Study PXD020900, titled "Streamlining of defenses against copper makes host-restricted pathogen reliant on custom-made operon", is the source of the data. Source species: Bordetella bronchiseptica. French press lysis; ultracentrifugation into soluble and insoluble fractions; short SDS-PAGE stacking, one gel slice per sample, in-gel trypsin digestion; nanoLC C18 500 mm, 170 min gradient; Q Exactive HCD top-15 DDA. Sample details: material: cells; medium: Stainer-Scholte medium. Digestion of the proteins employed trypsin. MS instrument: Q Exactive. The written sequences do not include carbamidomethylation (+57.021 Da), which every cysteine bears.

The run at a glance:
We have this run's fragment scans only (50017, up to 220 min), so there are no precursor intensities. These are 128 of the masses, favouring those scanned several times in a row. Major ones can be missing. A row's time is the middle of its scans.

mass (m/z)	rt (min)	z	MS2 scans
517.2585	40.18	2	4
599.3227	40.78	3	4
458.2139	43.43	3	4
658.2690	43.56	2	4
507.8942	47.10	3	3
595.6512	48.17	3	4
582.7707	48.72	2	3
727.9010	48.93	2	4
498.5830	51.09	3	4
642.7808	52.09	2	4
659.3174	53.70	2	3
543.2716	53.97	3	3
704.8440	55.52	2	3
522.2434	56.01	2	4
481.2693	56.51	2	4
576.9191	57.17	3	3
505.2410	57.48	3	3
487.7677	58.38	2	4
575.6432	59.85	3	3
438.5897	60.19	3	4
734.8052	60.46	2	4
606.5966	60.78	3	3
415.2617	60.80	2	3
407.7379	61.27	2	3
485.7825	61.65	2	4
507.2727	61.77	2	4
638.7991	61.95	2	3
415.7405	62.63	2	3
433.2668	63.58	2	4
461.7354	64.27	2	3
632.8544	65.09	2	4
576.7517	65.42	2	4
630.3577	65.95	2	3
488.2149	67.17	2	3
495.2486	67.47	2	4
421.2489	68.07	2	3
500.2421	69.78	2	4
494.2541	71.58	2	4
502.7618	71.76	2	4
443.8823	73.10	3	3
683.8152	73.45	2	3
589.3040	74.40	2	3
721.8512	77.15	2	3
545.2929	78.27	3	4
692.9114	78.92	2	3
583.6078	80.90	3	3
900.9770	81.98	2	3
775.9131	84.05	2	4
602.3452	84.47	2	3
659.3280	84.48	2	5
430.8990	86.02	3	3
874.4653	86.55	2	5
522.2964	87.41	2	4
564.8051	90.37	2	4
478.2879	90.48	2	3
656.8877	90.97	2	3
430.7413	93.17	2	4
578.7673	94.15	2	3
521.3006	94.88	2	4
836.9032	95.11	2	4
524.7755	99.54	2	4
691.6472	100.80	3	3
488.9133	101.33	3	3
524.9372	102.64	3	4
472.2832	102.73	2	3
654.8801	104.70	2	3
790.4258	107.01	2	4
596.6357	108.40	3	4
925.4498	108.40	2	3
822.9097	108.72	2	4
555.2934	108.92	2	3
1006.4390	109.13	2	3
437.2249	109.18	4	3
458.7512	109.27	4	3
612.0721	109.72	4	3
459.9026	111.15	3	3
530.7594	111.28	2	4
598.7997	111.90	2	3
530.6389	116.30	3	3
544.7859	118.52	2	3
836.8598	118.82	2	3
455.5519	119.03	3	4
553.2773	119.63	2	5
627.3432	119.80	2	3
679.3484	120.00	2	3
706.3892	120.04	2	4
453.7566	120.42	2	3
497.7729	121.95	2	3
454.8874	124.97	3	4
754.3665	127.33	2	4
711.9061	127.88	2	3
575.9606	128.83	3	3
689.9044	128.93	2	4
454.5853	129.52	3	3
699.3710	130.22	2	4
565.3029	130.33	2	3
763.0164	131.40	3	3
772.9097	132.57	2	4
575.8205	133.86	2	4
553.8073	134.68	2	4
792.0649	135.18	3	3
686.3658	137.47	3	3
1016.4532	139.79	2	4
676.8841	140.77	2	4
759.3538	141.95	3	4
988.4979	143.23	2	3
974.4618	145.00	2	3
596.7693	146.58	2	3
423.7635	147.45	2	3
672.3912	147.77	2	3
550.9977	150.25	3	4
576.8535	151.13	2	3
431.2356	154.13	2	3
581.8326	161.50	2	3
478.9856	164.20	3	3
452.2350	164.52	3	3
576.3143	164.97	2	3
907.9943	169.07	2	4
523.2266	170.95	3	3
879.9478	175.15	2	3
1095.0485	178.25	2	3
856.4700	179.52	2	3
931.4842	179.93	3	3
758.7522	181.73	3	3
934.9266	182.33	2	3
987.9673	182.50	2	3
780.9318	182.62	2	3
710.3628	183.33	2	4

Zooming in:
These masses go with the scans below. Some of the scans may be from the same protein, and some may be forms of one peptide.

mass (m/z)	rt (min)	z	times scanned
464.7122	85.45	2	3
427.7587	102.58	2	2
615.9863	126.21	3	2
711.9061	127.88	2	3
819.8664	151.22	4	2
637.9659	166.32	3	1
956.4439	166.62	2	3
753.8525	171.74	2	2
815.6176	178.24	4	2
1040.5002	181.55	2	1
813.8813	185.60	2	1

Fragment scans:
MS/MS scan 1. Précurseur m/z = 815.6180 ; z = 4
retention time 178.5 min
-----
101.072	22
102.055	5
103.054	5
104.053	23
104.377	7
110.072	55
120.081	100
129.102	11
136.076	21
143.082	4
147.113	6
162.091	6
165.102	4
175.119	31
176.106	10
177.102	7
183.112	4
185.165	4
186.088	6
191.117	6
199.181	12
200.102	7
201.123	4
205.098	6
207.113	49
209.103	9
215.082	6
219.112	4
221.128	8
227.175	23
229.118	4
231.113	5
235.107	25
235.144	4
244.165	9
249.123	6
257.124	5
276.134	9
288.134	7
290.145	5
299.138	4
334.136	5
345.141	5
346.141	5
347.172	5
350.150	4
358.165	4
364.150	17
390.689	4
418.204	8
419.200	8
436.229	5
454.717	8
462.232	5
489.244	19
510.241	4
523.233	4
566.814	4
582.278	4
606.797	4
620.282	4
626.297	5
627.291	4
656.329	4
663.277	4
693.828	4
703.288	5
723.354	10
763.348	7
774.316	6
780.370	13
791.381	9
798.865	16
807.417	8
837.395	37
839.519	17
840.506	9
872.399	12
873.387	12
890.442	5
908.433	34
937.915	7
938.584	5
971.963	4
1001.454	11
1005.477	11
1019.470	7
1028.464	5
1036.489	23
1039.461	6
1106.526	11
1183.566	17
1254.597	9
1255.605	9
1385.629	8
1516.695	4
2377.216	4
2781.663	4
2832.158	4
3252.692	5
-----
Ions assigned: 175.119 (y1) | 290.145 (y2) | 418.204 (y3) | 489.244 (y4) | 626.297 (y5) | 723.354 (y6) | 780.370 (y7) | 390.689 (y7^2) | 837.395 (y8) | 419.200 (y8^2) | 908.433 (y9) | 454.717 (y9^2) | 1036.489 (y10) | 1183.566 (y11) | 1254.597 (y12) | 1385.629 (y13) | 1516.695 (y14) | 235.107 (b2) | 364.150 (b3) | 703.288 (b6) | 774.316 (b7) | 873.387 (b8) | 1001.454 (b9) | 620.282 (b11^2) | 763.348 (b14^2) | 798.865 (b15^2) | 872.399 (b16^2) | 937.915 (b17^2) | 1019.470 (y10-17) | 510.241 (y10-17^2) | 346.141 (b3-18) | 207.113 (a2) | 186.088 (internal GQ) | 191.117 (internal AF-28) | 200.102 (internal QA) | 209.103 (internal AH) | 219.112 (internal AF) | 257.124 (internal GQA) | 276.134 (internal FQ) | 347.172 (internal QAF) | 350.150 (internal AFM) | 436.229 (internal HAVQ) | 101.072 (Imm-Q) | 102.055 (Imm-E) | 104.053 (Imm-M) | 110.072 (Imm-H) | 120.081 (Imm-F) | 1255.605 (y12 13C)
First choice: SFEMAHAVQHTTGQAFMMAFQAGGPHAQDR
Est. probability: 0.99
Alternative assignments: nothing close
Source protein: Phenylacetic acid degradation protein paaN (paaN, A0ABR4RAE5)

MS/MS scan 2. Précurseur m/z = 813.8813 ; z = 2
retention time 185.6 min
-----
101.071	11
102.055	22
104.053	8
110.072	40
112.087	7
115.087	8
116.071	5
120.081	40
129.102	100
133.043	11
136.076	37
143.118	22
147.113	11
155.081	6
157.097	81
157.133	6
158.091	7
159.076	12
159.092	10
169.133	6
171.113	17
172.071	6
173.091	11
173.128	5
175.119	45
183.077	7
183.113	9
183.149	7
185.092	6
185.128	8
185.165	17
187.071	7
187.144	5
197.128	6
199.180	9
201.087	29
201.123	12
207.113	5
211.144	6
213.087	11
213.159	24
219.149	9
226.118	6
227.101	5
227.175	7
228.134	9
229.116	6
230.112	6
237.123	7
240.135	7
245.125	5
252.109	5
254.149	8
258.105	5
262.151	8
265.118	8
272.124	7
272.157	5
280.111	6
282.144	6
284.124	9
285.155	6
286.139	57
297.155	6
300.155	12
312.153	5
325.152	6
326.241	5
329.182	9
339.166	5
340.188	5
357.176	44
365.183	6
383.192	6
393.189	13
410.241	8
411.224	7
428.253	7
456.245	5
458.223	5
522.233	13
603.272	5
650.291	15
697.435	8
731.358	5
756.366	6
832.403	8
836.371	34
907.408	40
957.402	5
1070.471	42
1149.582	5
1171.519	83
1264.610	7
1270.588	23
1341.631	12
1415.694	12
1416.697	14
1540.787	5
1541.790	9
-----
Ions assigned: 175.119 (y1) | 262.151 (y2) | 393.189 (y3) | 522.233 (y4) | 650.291 (y5) | 836.371 (y6) | 907.408 (y7) | 1070.471 (y8) | 1171.519 (y9) | 1270.588 (y10) | 1341.631 (y11) | 157.097 (b2) | 286.139 (b3) | 357.176 (b4) | 456.245 (b5) | 158.091 (y1-17) | 245.125 (y2-17) | 339.166 (b4-18) | 129.102 (a2) | 329.182 (a4) | 428.253 (a5) | 143.118 (internal AV-28) | 171.113 (internal AV) | 173.091 (internal EA-28) | 173.128 (internal VT-28) | 183.077 (internal EA-18) | 183.113 (internal VT-18) | 201.087 (internal EA) | 201.123 (internal VT) | 229.116 (internal VE) | 237.123 (internal TY-28) | 265.118 (internal TY) | 282.144 (internal VEA-18) | 300.155 (internal VEA) | 101.071 (Imm-Q) | 102.055 (Imm-E) | 104.053 (Imm-M) | 112.087 (Imm-R-17) | 136.076 (Imm-Y) | 159.092 (Imm-W)
First choice: GVEAVTYAWQEMSR
Est. probability: 0.99
Alternative assignments: nothing close
Source protein: Phenylacetic acid degradation protein paaN (paaN, A0ABR4RAE5)

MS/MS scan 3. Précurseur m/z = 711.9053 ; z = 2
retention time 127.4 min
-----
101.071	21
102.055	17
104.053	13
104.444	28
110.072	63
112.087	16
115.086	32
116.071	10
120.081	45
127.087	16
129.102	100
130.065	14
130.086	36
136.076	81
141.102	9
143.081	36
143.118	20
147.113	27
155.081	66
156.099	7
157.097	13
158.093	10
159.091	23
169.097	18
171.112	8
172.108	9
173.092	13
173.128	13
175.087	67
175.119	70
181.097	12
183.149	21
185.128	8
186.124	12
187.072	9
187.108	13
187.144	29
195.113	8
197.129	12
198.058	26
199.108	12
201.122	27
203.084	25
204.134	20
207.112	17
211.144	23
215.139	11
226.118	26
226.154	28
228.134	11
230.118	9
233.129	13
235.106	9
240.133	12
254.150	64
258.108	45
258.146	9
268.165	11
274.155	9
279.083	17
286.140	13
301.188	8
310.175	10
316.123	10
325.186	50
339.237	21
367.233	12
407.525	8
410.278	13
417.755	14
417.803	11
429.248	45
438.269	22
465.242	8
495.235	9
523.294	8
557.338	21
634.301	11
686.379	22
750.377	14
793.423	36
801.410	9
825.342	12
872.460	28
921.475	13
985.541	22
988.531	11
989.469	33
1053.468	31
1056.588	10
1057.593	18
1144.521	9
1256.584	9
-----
Ions assigned: 147.113 (y1) | 204.134 (y2) | 429.248 (y4) | 557.338 (y5) | 686.379 (y6) | 872.460 (y7) | 985.541 (y8) | 1056.588 (y9) | 211.144 (b2) | 268.165 (b3) | 367.233 (b4) | 438.269 (b5) | 129.102 (y1-18) | 130.086 (y1-17) | 186.124 (y2-18) | 187.108 (y2-17) | 183.149 (a2) | 339.237 (a4) | 410.278 (a5) | 101.071 (Imm-Q) | 102.055 (Imm-E) | 159.091 (Imm-W)
First choice: IPGVALWEKPQGK
Est. probability: 0.99
Alternative assignments: nothing close
Source protein: Phenylacetic acid degradation protein paaN (paaN, A0ABR4RAE5)

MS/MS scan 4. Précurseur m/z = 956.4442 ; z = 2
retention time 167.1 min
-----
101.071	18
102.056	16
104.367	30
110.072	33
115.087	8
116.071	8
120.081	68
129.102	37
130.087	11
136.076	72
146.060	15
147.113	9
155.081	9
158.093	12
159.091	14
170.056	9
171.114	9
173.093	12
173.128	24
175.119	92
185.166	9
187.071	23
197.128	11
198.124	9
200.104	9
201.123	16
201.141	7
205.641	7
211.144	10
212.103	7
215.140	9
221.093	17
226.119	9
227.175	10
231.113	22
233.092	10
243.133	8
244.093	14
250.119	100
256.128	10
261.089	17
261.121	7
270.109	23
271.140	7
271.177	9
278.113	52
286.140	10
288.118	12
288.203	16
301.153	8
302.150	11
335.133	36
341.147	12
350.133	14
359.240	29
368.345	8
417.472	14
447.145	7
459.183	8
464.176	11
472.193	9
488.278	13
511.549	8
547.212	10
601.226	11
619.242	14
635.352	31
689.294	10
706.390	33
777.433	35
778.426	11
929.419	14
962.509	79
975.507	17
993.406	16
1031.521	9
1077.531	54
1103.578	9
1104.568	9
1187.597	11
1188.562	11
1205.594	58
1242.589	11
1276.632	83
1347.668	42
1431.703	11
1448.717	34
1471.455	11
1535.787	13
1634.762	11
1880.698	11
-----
Ions assigned: 175.119 (y1) | 288.203 (y2) | 359.240 (y3) | 488.278 (y4) | 635.352 (y5) | 706.390 (y6) | 777.433 (y7) | 962.509 (y9) | 1077.531 (y10) | 1205.594 (y11) | 1276.632 (y12) | 1347.668 (y13) | 1448.717 (y14) | 1634.762 (y16) | 278.113 (b2) | 335.133 (b3) | 464.176 (b4) | 158.093 (y1-17) | 271.177 (y2-17) | 1187.597 (y11-18) | 1188.562 (y11-17) | 1431.703 (y14-17) | 261.089 (b2-17) | 447.145 (b4-17) | 547.212 (b5-18) | 619.242 (b6-17) | 689.294 (b7-18) | 250.119 (a2) | 155.081 (internal TA-18) | 173.093 (internal TA) | 187.071 (internal GE) | 200.104 (internal AQ) | 221.093 (internal YG) | 244.093 (internal QD) | 270.109 (internal GET-18) | 271.140 (internal AAQ) | 288.118 (internal GET) | 350.133 (internal YGE) | 101.071 (Imm-Q) | 102.056 (Imm-E) | 120.081 (Imm-F) | 136.076 (Imm-Y)
First choice: NYGETAAQDGQAAFEALR
Est. probability: 0.99
Alternative assignments: nothing close
Source protein: Phenylacetic acid degradation protein paaN (paaN, A0ABR4RAE5)

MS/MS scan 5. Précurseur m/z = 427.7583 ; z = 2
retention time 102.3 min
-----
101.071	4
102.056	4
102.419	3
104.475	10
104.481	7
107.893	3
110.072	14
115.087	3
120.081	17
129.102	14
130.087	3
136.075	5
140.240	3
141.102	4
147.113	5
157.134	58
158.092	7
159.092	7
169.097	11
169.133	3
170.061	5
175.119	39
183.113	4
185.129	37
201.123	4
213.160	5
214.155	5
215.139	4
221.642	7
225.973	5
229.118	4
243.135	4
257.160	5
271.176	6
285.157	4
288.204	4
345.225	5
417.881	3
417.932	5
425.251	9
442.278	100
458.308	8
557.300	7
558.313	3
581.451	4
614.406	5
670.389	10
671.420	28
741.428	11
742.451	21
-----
Ions assigned: 175.119 (y1) | 345.225 (y3) | 442.278 (y4) | 221.642 (y4^2) | 557.300 (y5) | 670.389 (y6) | 741.428 (y7) | 185.129 (b2) | 158.092 (y1-17) | 257.160 (y2-17) | 425.251 (y4-17) | 157.134 (a2) | 141.102 (internal PA-28) | 169.097 (internal PA) | 201.123 (internal LD-28) | 229.118 (internal LD)
First choice: LALDPAVR
Est. probability: 0.99
Alternative assignments: nothing close
Source protein: Phenylacetic acid degradation protein paaN (paaN, A0ABR4RAE5)

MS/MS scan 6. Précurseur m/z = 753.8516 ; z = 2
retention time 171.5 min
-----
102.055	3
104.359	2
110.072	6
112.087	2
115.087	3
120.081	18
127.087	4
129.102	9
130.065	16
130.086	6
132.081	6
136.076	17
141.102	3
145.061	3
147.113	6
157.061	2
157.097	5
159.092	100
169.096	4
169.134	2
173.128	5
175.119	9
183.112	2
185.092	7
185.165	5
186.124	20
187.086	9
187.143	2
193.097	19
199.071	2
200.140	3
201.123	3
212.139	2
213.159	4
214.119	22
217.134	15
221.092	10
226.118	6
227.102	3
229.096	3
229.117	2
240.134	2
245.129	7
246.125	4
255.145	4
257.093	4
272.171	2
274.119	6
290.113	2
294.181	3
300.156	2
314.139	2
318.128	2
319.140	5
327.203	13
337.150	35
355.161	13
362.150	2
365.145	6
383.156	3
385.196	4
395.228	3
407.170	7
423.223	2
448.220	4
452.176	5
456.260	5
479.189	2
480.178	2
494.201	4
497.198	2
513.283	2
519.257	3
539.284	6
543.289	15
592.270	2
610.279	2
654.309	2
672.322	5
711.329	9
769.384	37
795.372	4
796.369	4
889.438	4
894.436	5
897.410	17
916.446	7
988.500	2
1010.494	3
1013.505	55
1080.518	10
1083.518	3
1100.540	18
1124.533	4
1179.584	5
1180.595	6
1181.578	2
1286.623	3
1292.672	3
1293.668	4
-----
Ions assigned: 175.119 (y1) | 272.171 (y2) | 456.260 (y4) | 543.289 (y5) | 672.322 (y6) | 769.384 (y7) | 385.196 (y7^2) | 916.446 (y8) | 1013.505 (y9) | 1100.540 (y10) | 1286.623 (y11) | 221.092 (b2) | 407.170 (b3) | 494.201 (b4) | 255.145 (y2-17) | 654.309 (y6-18) | 1083.518 (y10-17) | 193.097 (a2) | 157.097 (internal SP-28) | 185.092 (internal SP) | 217.134 (internal PF-28) | 227.102 (internal PE) | 245.129 (internal PF) | 246.125 (internal WS-28) | 274.119 (internal WS) | 102.055 (Imm-E) | 112.087 (Imm-R-17) | 120.081 (Imm-F) | 136.076 (Imm-Y) | 159.092 (Imm-W)
First choice: GYWSPFPESPSPR
Est. probability: 0.99
Alternative assignments: nothing close
Source protein: Phenylacetic acid degradation protein paaN (paaN, A0ABR4RAE5)

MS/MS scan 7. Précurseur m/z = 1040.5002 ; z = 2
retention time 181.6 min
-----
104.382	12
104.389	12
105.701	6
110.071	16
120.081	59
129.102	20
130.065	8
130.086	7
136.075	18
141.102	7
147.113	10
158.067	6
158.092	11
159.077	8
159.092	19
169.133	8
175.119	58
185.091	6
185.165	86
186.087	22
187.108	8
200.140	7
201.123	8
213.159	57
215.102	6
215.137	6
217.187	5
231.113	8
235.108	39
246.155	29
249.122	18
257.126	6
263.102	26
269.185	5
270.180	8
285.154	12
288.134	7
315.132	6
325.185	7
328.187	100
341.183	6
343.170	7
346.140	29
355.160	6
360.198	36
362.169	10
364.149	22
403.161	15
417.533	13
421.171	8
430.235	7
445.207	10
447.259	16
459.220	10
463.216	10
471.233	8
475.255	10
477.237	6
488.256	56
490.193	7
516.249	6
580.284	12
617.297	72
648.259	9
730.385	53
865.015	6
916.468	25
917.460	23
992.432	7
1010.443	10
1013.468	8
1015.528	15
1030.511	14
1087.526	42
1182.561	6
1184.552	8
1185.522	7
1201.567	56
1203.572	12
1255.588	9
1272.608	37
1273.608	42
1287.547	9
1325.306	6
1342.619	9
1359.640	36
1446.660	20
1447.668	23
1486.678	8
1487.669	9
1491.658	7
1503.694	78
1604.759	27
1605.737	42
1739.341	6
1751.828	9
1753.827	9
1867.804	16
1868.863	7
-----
Ions assigned: 175.119 (y1) | 246.155 (y2) | 360.198 (y3) | 488.256 (y4) | 617.297 (y5) | 730.385 (y6) | 916.468 (y7) | 1030.511 (y8) | 1087.526 (y9) | 1201.567 (y10) | 1272.608 (y11) | 1359.640 (y12) | 1446.660 (y13) | 1503.694 (y14) | 1604.759 (y15) | 1751.828 (y16) | 213.159 (b2) | 328.187 (b3) | 475.255 (b4) | 158.092 (y1-17) | 343.170 (y3-17) | 471.233 (y4-17) | 1013.468 (y8-17) | 1184.552 (y10-17) | 1255.588 (y11-17) | 1342.619 (y12-17) | 1486.678 (y14-17) | 185.165 (a2) | 447.259 (a4) | 159.077 (internal TG) | 186.087 (internal AN) | 187.108 (internal VD-28) | 215.102 (internal VD) | 231.113 (internal FT-18) | 235.108 (internal DF-28) | 249.122 (internal FT) | 263.102 (internal DF) | 346.140 (internal DFT-18) | 362.169 (internal VDF) | 364.149 (internal DFT) | 421.171 (internal DFTG) | 463.216 (internal VDFT) | 120.081 (Imm-F) | 159.092 (Imm-W) | 1273.608 (y11 13C) | 1447.668 (y13 13C) | 1487.669 (y14-17 13C)
First choice: IVDFTGSSANGNWLEQNAR at M+1
Est. probability: 0.99
Alternative assignments: nothing close
Source protein: Phenylacetic acid degradation protein paaN (paaN, A0ABR4RAE5)

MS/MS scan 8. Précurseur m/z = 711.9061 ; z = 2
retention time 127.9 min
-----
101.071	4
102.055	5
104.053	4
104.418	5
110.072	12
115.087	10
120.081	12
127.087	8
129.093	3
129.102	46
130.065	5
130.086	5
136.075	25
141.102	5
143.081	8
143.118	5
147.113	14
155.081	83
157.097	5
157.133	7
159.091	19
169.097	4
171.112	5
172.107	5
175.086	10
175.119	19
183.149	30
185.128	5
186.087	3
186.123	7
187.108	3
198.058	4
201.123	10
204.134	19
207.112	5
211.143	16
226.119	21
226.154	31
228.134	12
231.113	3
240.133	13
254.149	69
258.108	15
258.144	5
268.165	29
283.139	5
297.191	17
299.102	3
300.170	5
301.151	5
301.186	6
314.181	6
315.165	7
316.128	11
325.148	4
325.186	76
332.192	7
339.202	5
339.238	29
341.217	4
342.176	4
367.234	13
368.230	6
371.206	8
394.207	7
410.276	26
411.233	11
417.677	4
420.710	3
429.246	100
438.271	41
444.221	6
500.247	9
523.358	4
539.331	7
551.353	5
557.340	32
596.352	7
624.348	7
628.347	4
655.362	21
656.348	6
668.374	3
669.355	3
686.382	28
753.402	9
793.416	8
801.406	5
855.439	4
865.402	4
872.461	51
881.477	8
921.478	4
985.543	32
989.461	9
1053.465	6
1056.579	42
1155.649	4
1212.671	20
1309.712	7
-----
Same precursor as scan 3. Shared peaks include scan 3's y1, y2, y4, y5, y6, y7, y8 and y9.
Ions assigned: 147.113 (y1) | 204.134 (y2) | 332.192 (y3) | 429.246 (y4) | 557.340 (y5) | 686.382 (y6) | 872.461 (y7) | 985.543 (y8) | 1056.579 (y9) | 1155.649 (y10) | 1212.671 (y11) | 1309.712 (y12) | 655.362 (y12^2) | 211.143 (b2) | 268.165 (b3) | 367.234 (b4) | 438.271 (b5) | 551.353 (b6) | 129.102 (y1-18) | 130.086 (y1-17) | 186.123 (y2-18) | 187.108 (y2-17) | 314.181 (y3-18) | 315.165 (y3-17) | 411.233 (y4-18) | 668.374 (y6-18) | 669.355 (y6-17) | 855.439 (y7-17) | 183.149 (a2) | 339.238 (a4) | 410.276 (a5) | 523.358 (a6) | 228.134 (internal GVA) | 254.149 (internal PGV) | 283.139 (internal PQG) | 325.186 (internal PGVA) | 341.217 (internal GVAL) | 371.206 (internal ALW) | 444.221 (internal WEK) | 500.247 (internal ALWE) | 624.348 (internal PGVALW) | 101.071 (Imm-Q) | 102.055 (Imm-E) | 159.091 (Imm-W)
First choice: IPGVALWEKPQGK
Est. probability: 0.99
Alternative assignments: nothing close
Source protein: Phenylacetic acid degradation protein paaN (paaN, A0ABR4RAE5)

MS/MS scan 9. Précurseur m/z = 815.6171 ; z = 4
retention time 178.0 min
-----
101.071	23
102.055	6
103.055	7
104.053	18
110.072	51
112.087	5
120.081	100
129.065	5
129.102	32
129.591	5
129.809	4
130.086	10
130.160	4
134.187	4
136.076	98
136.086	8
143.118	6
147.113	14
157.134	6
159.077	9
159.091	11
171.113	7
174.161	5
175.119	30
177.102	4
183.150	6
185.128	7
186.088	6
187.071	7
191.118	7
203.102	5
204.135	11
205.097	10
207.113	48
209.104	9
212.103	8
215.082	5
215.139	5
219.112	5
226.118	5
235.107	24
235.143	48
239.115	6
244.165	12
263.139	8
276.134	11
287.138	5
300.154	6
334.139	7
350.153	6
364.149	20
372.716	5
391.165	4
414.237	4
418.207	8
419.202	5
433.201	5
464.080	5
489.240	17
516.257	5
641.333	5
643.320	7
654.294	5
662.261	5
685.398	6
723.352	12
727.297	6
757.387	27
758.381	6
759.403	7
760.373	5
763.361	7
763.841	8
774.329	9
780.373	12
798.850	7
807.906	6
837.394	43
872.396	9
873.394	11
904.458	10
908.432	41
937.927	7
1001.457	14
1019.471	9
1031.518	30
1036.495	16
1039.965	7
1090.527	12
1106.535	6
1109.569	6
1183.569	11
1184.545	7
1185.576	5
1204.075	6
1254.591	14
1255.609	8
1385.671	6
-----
Same precursor as scan 1. The peaks in common include that scan's y6, y7, y8, y8^2, y9, y10, y11 and y12.
Ions assigned: 175.119 (y1) | 418.207 (y3) | 489.240 (y4) | 723.352 (y6) | 780.373 (y7) | 837.394 (y8) | 419.202 (y8^2) | 908.432 (y9) | 1036.495 (y10) | 1183.569 (y11) | 1254.591 (y12) | 235.107 (b2) | 364.149 (b3) | 774.329 (b7) | 873.394 (b8) | 1001.457 (b9) | 763.361 (b14^2) | 798.850 (b15^2) | 872.396 (b16^2) | 937.927 (b17^2) | 1019.471 (y10-17) | 207.113 (a2) | 129.065 (internal AG) | 143.118 (internal AV-28) | 159.077 (internal TG) | 171.113 (internal AV) | 186.088 (internal GQ) | 191.118 (internal AF-28) | 203.102 (internal TT) | 209.104 (internal AH) | 212.103 (internal GGP) | 219.112 (internal AF) | 239.115 (internal HT) | 276.134 (internal FQ) | 350.153 (internal AFM) | 101.071 (Imm-Q) | 102.055 (Imm-E) | 104.053 (Imm-M) | 110.072 (Imm-H) | 112.087 (Imm-R-17) | 120.081 (Imm-F)
First choice: SFEMAHAVQHTTGQAFMMAFQAGGPHAQDR
Est. probability: 0.99
Alternative assignments: nothing close
Source protein: Phenylacetic acid degradation protein paaN (paaN, A0ABR4RAE5)

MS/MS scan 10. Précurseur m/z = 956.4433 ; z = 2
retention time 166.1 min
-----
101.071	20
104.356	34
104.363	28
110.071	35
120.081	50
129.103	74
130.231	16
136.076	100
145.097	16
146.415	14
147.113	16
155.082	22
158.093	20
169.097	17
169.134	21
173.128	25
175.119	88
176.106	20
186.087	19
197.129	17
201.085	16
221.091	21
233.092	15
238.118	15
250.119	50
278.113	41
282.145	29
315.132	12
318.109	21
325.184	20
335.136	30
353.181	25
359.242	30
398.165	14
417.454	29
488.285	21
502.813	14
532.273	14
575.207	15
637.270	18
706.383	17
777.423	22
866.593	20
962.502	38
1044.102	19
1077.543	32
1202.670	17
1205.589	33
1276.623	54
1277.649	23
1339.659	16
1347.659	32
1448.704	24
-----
The same precursor as scan 4. Shared peaks include that scan's y6, y7, y9, y10, y11, y12, y13 and y14.
Ions assigned: 175.119 (y1) | 359.242 (y3) | 488.285 (y4) | 706.383 (y6) | 777.423 (y7) | 962.502 (y9) | 1077.543 (y10) | 1205.589 (y11) | 1276.623 (y12) | 1347.659 (y13) | 1448.704 (y14) | 278.113 (b2) | 335.136 (b3) | 158.093 (y1-17) | 318.109 (b3-17) | 250.119 (a2) | 186.087 (internal GQ) | 201.085 (internal EA) | 221.091 (internal YG) | 315.132 (internal AQD) | 101.071 (Imm-Q) | 120.081 (Imm-F) | 136.076 (Imm-Y)
First choice: NYGETAAQDGQAAFEALR
Est. probability: 0.99
Alternative assignments: nothing close
Source protein: Phenylacetic acid degradation protein paaN (paaN, A0ABR4RAE5)

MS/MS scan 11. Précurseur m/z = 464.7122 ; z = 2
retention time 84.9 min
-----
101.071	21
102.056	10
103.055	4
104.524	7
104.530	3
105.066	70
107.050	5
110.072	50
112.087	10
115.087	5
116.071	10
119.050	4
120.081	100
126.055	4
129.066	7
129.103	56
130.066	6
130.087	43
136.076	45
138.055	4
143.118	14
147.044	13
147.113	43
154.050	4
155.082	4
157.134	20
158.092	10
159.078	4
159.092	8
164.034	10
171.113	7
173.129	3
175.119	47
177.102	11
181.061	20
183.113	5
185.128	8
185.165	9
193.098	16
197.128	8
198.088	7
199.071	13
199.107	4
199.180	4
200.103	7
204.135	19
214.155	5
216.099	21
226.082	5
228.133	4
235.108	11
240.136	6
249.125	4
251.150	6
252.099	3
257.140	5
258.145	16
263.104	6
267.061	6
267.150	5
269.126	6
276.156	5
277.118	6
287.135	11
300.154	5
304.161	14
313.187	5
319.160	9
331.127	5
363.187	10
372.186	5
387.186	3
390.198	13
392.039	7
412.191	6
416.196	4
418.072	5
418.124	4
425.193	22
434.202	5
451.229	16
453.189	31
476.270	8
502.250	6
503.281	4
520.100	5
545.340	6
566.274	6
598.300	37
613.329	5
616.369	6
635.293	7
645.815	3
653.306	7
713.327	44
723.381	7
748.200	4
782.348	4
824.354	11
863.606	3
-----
Ions assigned: 175.119 (y1) | 304.161 (y2) | 451.229 (y3) | 598.300 (y4) | 713.327 (y5) | 216.099 (b2) | 331.127 (b3) | 158.092 (y1-17) | 287.135 (y2-17) | 434.202 (y3-17) | 824.354 (y6-17) | 412.191 (y6-18^2) | 198.088 (b2-18) | 199.071 (b2-17) | 101.071 (Imm-Q) | 102.056 (Imm-E) | 112.087 (Imm-R-17) | 120.081 (Imm-F)
First choice: SQDFFER
Est. probability: 0.99
Alternative assignments: nothing close
Source protein: Phenylacetic acid degradation protein paaN (paaN, A0ABR4RAE5)

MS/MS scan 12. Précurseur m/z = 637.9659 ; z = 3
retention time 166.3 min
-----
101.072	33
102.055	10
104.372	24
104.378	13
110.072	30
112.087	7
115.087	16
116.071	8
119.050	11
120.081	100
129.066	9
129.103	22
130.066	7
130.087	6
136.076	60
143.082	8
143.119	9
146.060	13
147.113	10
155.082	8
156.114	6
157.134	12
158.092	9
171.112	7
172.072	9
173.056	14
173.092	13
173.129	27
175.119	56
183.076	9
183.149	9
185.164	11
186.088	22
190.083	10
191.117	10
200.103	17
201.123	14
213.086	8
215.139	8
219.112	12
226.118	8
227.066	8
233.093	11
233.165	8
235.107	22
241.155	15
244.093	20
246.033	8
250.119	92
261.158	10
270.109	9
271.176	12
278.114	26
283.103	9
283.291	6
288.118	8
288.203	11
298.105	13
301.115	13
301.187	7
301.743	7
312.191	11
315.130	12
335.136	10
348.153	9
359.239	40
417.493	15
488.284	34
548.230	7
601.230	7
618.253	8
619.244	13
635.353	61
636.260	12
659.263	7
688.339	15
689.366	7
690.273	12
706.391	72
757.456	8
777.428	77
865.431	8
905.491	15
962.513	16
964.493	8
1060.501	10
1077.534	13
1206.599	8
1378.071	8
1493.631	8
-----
Same neutral mass as scan 4, at another charge. Shared peaks include scan 4's y2, y3, y4, y5, y6, y7, y9 and y10.
Ions assigned: 175.119 (y1) | 288.203 (y2) | 359.239 (y3) | 488.284 (y4) | 635.353 (y5) | 706.391 (y6) | 777.428 (y7) | 905.491 (y8) | 962.513 (y9) | 1077.534 (y10) | 278.114 (b2) | 335.136 (b3) | 636.260 (b6) | 158.092 (y1-17) | 271.176 (y2-17) | 689.366 (y6-17) | 1060.501 (y10-17) | 618.253 (b6-18) | 619.244 (b6-17) | 690.273 (b7-17) | 250.119 (a2) | 115.087 (internal AA-28) | 143.082 (internal AA) | 155.082 (internal TA-18) | 173.056 (internal DG) | 173.092 (internal TA) | 186.088 (internal GQ) | 191.117 (internal AF-28) | 200.103 (internal AQ) | 219.112 (internal AF) | 244.093 (internal QD) | 270.109 (internal GET-18) | 288.118 (internal GET) | 301.115 (internal QDG) | 315.130 (internal AQD) | 101.072 (Imm-Q) | 102.055 (Imm-E) | 112.087 (Imm-R-17) | 120.081 (Imm-F) | 136.076 (Imm-Y)
First choice: NYGETAAQDGQAAFEALR
Est. probability: 0.99
Alternative assignments: nothing close
Source protein: Phenylacetic acid degradation protein paaN (paaN, A0ABR4RAE5)

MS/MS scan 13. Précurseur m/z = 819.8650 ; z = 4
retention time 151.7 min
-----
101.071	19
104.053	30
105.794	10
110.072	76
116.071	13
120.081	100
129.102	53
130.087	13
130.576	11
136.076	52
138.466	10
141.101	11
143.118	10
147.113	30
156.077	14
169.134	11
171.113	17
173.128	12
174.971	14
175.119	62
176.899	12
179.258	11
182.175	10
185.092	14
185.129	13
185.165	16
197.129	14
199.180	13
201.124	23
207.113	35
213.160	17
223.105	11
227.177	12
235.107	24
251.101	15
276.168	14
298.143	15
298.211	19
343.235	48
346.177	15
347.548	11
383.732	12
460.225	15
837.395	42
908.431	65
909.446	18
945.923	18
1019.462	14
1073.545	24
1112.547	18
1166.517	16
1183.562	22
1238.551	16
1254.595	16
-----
Ions assigned: 175.119 (y1) | 837.395 (y8) | 908.431 (y9) | 1183.562 (y11) | 1254.595 (y12) | 235.107 (b2) | 945.923 (b17^2) | 1019.462 (y10-17) | 1166.517 (y11-17) | 207.113 (a2) | 143.118 (internal AV-28) | 171.113 (internal AV) | 101.071 (Imm-Q) | 104.053 (Imm-M) | 110.072 (Imm-H) | 120.081 (Imm-F)
First choice: SFEM(ox)AHAVQHTTGQAFMMAFQAGGPHAQDR at M+1
Est. probability: 0.25
Alternative assignments: SFEMAHAVQHTTGQAFM(ox)MAFQAGGPHAQDR at M+1 [0.20]; SFEM(ox)AHAVQ(deam)HTTGQAFMMAFQAGGPHAQDR [0.05]; SFEM(ox)AHAVQHTTGQ(deam)AFMMAFQAGGPHAQDR [0.05]
Source protein: Phenylacetic acid degradation protein paaN (paaN, A0ABR4RAE5), if the peptide is right

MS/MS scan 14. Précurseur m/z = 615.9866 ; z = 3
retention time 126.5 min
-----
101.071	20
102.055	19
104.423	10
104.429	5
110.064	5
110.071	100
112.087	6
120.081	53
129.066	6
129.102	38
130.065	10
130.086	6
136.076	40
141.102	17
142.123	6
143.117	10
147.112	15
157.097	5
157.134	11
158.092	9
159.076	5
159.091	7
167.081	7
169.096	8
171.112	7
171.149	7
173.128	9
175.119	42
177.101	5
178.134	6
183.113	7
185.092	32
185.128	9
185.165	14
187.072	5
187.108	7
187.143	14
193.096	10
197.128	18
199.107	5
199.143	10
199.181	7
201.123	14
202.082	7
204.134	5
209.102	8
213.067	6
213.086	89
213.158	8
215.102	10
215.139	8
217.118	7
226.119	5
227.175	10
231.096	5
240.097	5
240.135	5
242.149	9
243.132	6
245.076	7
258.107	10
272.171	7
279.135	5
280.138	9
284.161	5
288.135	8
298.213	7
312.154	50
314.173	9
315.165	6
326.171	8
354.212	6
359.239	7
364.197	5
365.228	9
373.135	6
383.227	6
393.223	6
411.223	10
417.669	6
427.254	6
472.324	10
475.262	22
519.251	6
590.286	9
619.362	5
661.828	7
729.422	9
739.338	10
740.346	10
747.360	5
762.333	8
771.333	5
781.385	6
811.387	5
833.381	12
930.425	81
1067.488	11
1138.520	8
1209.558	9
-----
Ions assigned: 175.119 (y1) | 475.262 (y4) | 590.286 (y5) | 762.333 (y7) | 833.381 (y8) | 930.425 (y9) | 1067.488 (y10) | 1138.520 (y11) | 1209.558 (y12) | 661.828 (y13^2) | 213.086 (b2) | 312.154 (b3) | 411.223 (b4) | 158.092 (y1-17) | 185.092 (a2) | 284.161 (a3) | 383.227 (a4) | 226.119 (internal PAG) | 280.138 (internal AAH) | 298.213 (internal LLA) | 314.173 (internal DVV) | 393.223 (internal LAAH) | 427.254 (internal DVVL) | 101.071 (Imm-Q) | 110.071 (Imm-H) | 112.087 (Imm-R-17)
First choice: PDVVLLAAHPAGDDTAQR
Est. probability: 0.99
Alternative assignments: nothing close
Source protein: Phenylacetic acid degradation protein paaN (paaN, A0ABR4RAE5)

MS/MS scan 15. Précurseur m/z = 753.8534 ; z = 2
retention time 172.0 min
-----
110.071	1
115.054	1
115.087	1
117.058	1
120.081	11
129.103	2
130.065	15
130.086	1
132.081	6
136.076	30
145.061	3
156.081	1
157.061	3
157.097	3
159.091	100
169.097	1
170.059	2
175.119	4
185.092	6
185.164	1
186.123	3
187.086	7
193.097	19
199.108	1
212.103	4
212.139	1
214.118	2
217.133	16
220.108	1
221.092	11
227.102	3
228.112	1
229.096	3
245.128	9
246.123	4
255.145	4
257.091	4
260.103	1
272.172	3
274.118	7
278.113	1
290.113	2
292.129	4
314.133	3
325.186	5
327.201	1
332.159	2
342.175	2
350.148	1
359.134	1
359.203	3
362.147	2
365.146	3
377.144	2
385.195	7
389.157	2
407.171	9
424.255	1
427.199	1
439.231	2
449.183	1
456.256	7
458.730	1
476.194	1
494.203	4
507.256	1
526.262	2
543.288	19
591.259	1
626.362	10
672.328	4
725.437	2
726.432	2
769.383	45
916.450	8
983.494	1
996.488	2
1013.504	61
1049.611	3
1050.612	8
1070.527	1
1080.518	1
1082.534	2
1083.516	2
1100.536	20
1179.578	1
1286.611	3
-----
Same precursor as scan 6. The peaks in common include scan 6's y5, y6, y7, y7^2, y8, y9, y10 and y11.
Ions assigned: 175.119 (y1) | 272.172 (y2) | 359.203 (y3) | 456.256 (y4) | 543.288 (y5) | 672.328 (y6) | 769.383 (y7) | 385.195 (y7^2) | 916.450 (y8) | 458.730 (y8^2) | 1013.504 (y9) | 507.256 (y9^2) | 1100.536 (y10) | 1286.611 (y11) | 221.092 (b2) | 407.171 (b3) | 494.203 (b4) | 591.259 (b5) | 255.145 (y2-17) | 342.175 (y3-17) | 439.231 (y4-17) | 526.262 (y5-17) | 1082.534 (y10-18) | 1083.516 (y10-17) | 389.157 (b3-18) | 476.194 (b4-18) | 193.097 (a2) | 157.097 (internal SP-28) | 185.092 (internal SP) | 199.108 (internal PE-28) | 217.133 (internal PF-28) | 227.102 (internal PE) | 245.128 (internal PF) | 246.123 (internal WS-28) | 274.118 (internal WS) | 314.133 (internal PES) | 332.159 (internal SPF) | 350.148 (internal YW) | 120.081 (Imm-F) | 136.076 (Imm-Y) | 159.091 (Imm-W)
First choice: GYWSPFPESPSPR
Est. probability: 0.99
Alternative assignments: nothing close
Source protein: Phenylacetic acid degradation protein paaN (paaN, A0ABR4RAE5)

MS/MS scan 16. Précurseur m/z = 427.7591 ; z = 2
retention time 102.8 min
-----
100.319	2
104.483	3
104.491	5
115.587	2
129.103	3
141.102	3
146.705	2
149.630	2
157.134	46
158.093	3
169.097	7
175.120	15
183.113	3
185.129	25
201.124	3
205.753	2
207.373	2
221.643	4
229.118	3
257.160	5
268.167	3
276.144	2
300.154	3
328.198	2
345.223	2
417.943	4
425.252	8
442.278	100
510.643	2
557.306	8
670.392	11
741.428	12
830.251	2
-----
The same precursor as scan 5. Shared peaks include scan 5's b2, y1, y3, y4, y4^2, y5, y6 and y7.
Ions assigned: 175.120 (y1) | 345.223 (y3) | 442.278 (y4) | 221.643 (y4^2) | 557.306 (y5) | 670.392 (y6) | 741.428 (y7) | 185.129 (b2) | 158.093 (y1-17) | 257.160 (y2-17) | 328.198 (y3-17) | 425.252 (y4-17) | 157.134 (a2) | 141.102 (internal PA-28) | 169.097 (internal PA) | 201.124 (internal LD-28) | 229.118 (internal LD) | 268.167 (internal PAV) | 300.154 (internal ALD)
First choice: LALDPAVR
Est. probability: 0.99
Alternative assignments: nothing close
Source protein: Phenylacetic acid degradation protein paaN (paaN, A0ABR4RAE5)

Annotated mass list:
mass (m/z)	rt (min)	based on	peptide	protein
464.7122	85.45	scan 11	SQDFFER	paaN
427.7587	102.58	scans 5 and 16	LALDPAVR	paaN
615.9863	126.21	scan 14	PDVVLLAAHPAGDDTAQR	paaN
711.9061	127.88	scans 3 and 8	IPGVALWEKPQGK	paaN
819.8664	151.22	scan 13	SFEM(ox)AHAVQHTTGQAFMMAFQAGGPHAQDR at M+1 (only a guess)	paaN, if the peptide is right
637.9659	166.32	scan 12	NYGETAAQDGQAAFEALR	paaN
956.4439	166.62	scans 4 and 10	NYGETAAQDGQAAFEALR	paaN
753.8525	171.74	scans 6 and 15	GYWSPFPESPSPR	paaN
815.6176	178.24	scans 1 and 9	SFEMAHAVQHTTGQAFMMAFQAGGPHAQDR	paaN
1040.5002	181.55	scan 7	IVDFTGSSANGNWLEQNAR at M+1	paaN
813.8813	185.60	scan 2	GVEAVTYAWQEMSR	paaN

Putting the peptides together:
- Scans 1, 2, 3, 4, 5, 6, 7, 8, 9, 10, 11, 12, 14, 15 and 16: 9 peptides of Phenylacetic acid degradation protein paaN (paaN, A0ABR4RAE5). These scans cover residues 2-8, 24-54, 126-182 and 257-301 of its 554 residues. Scan 13 may belong here too.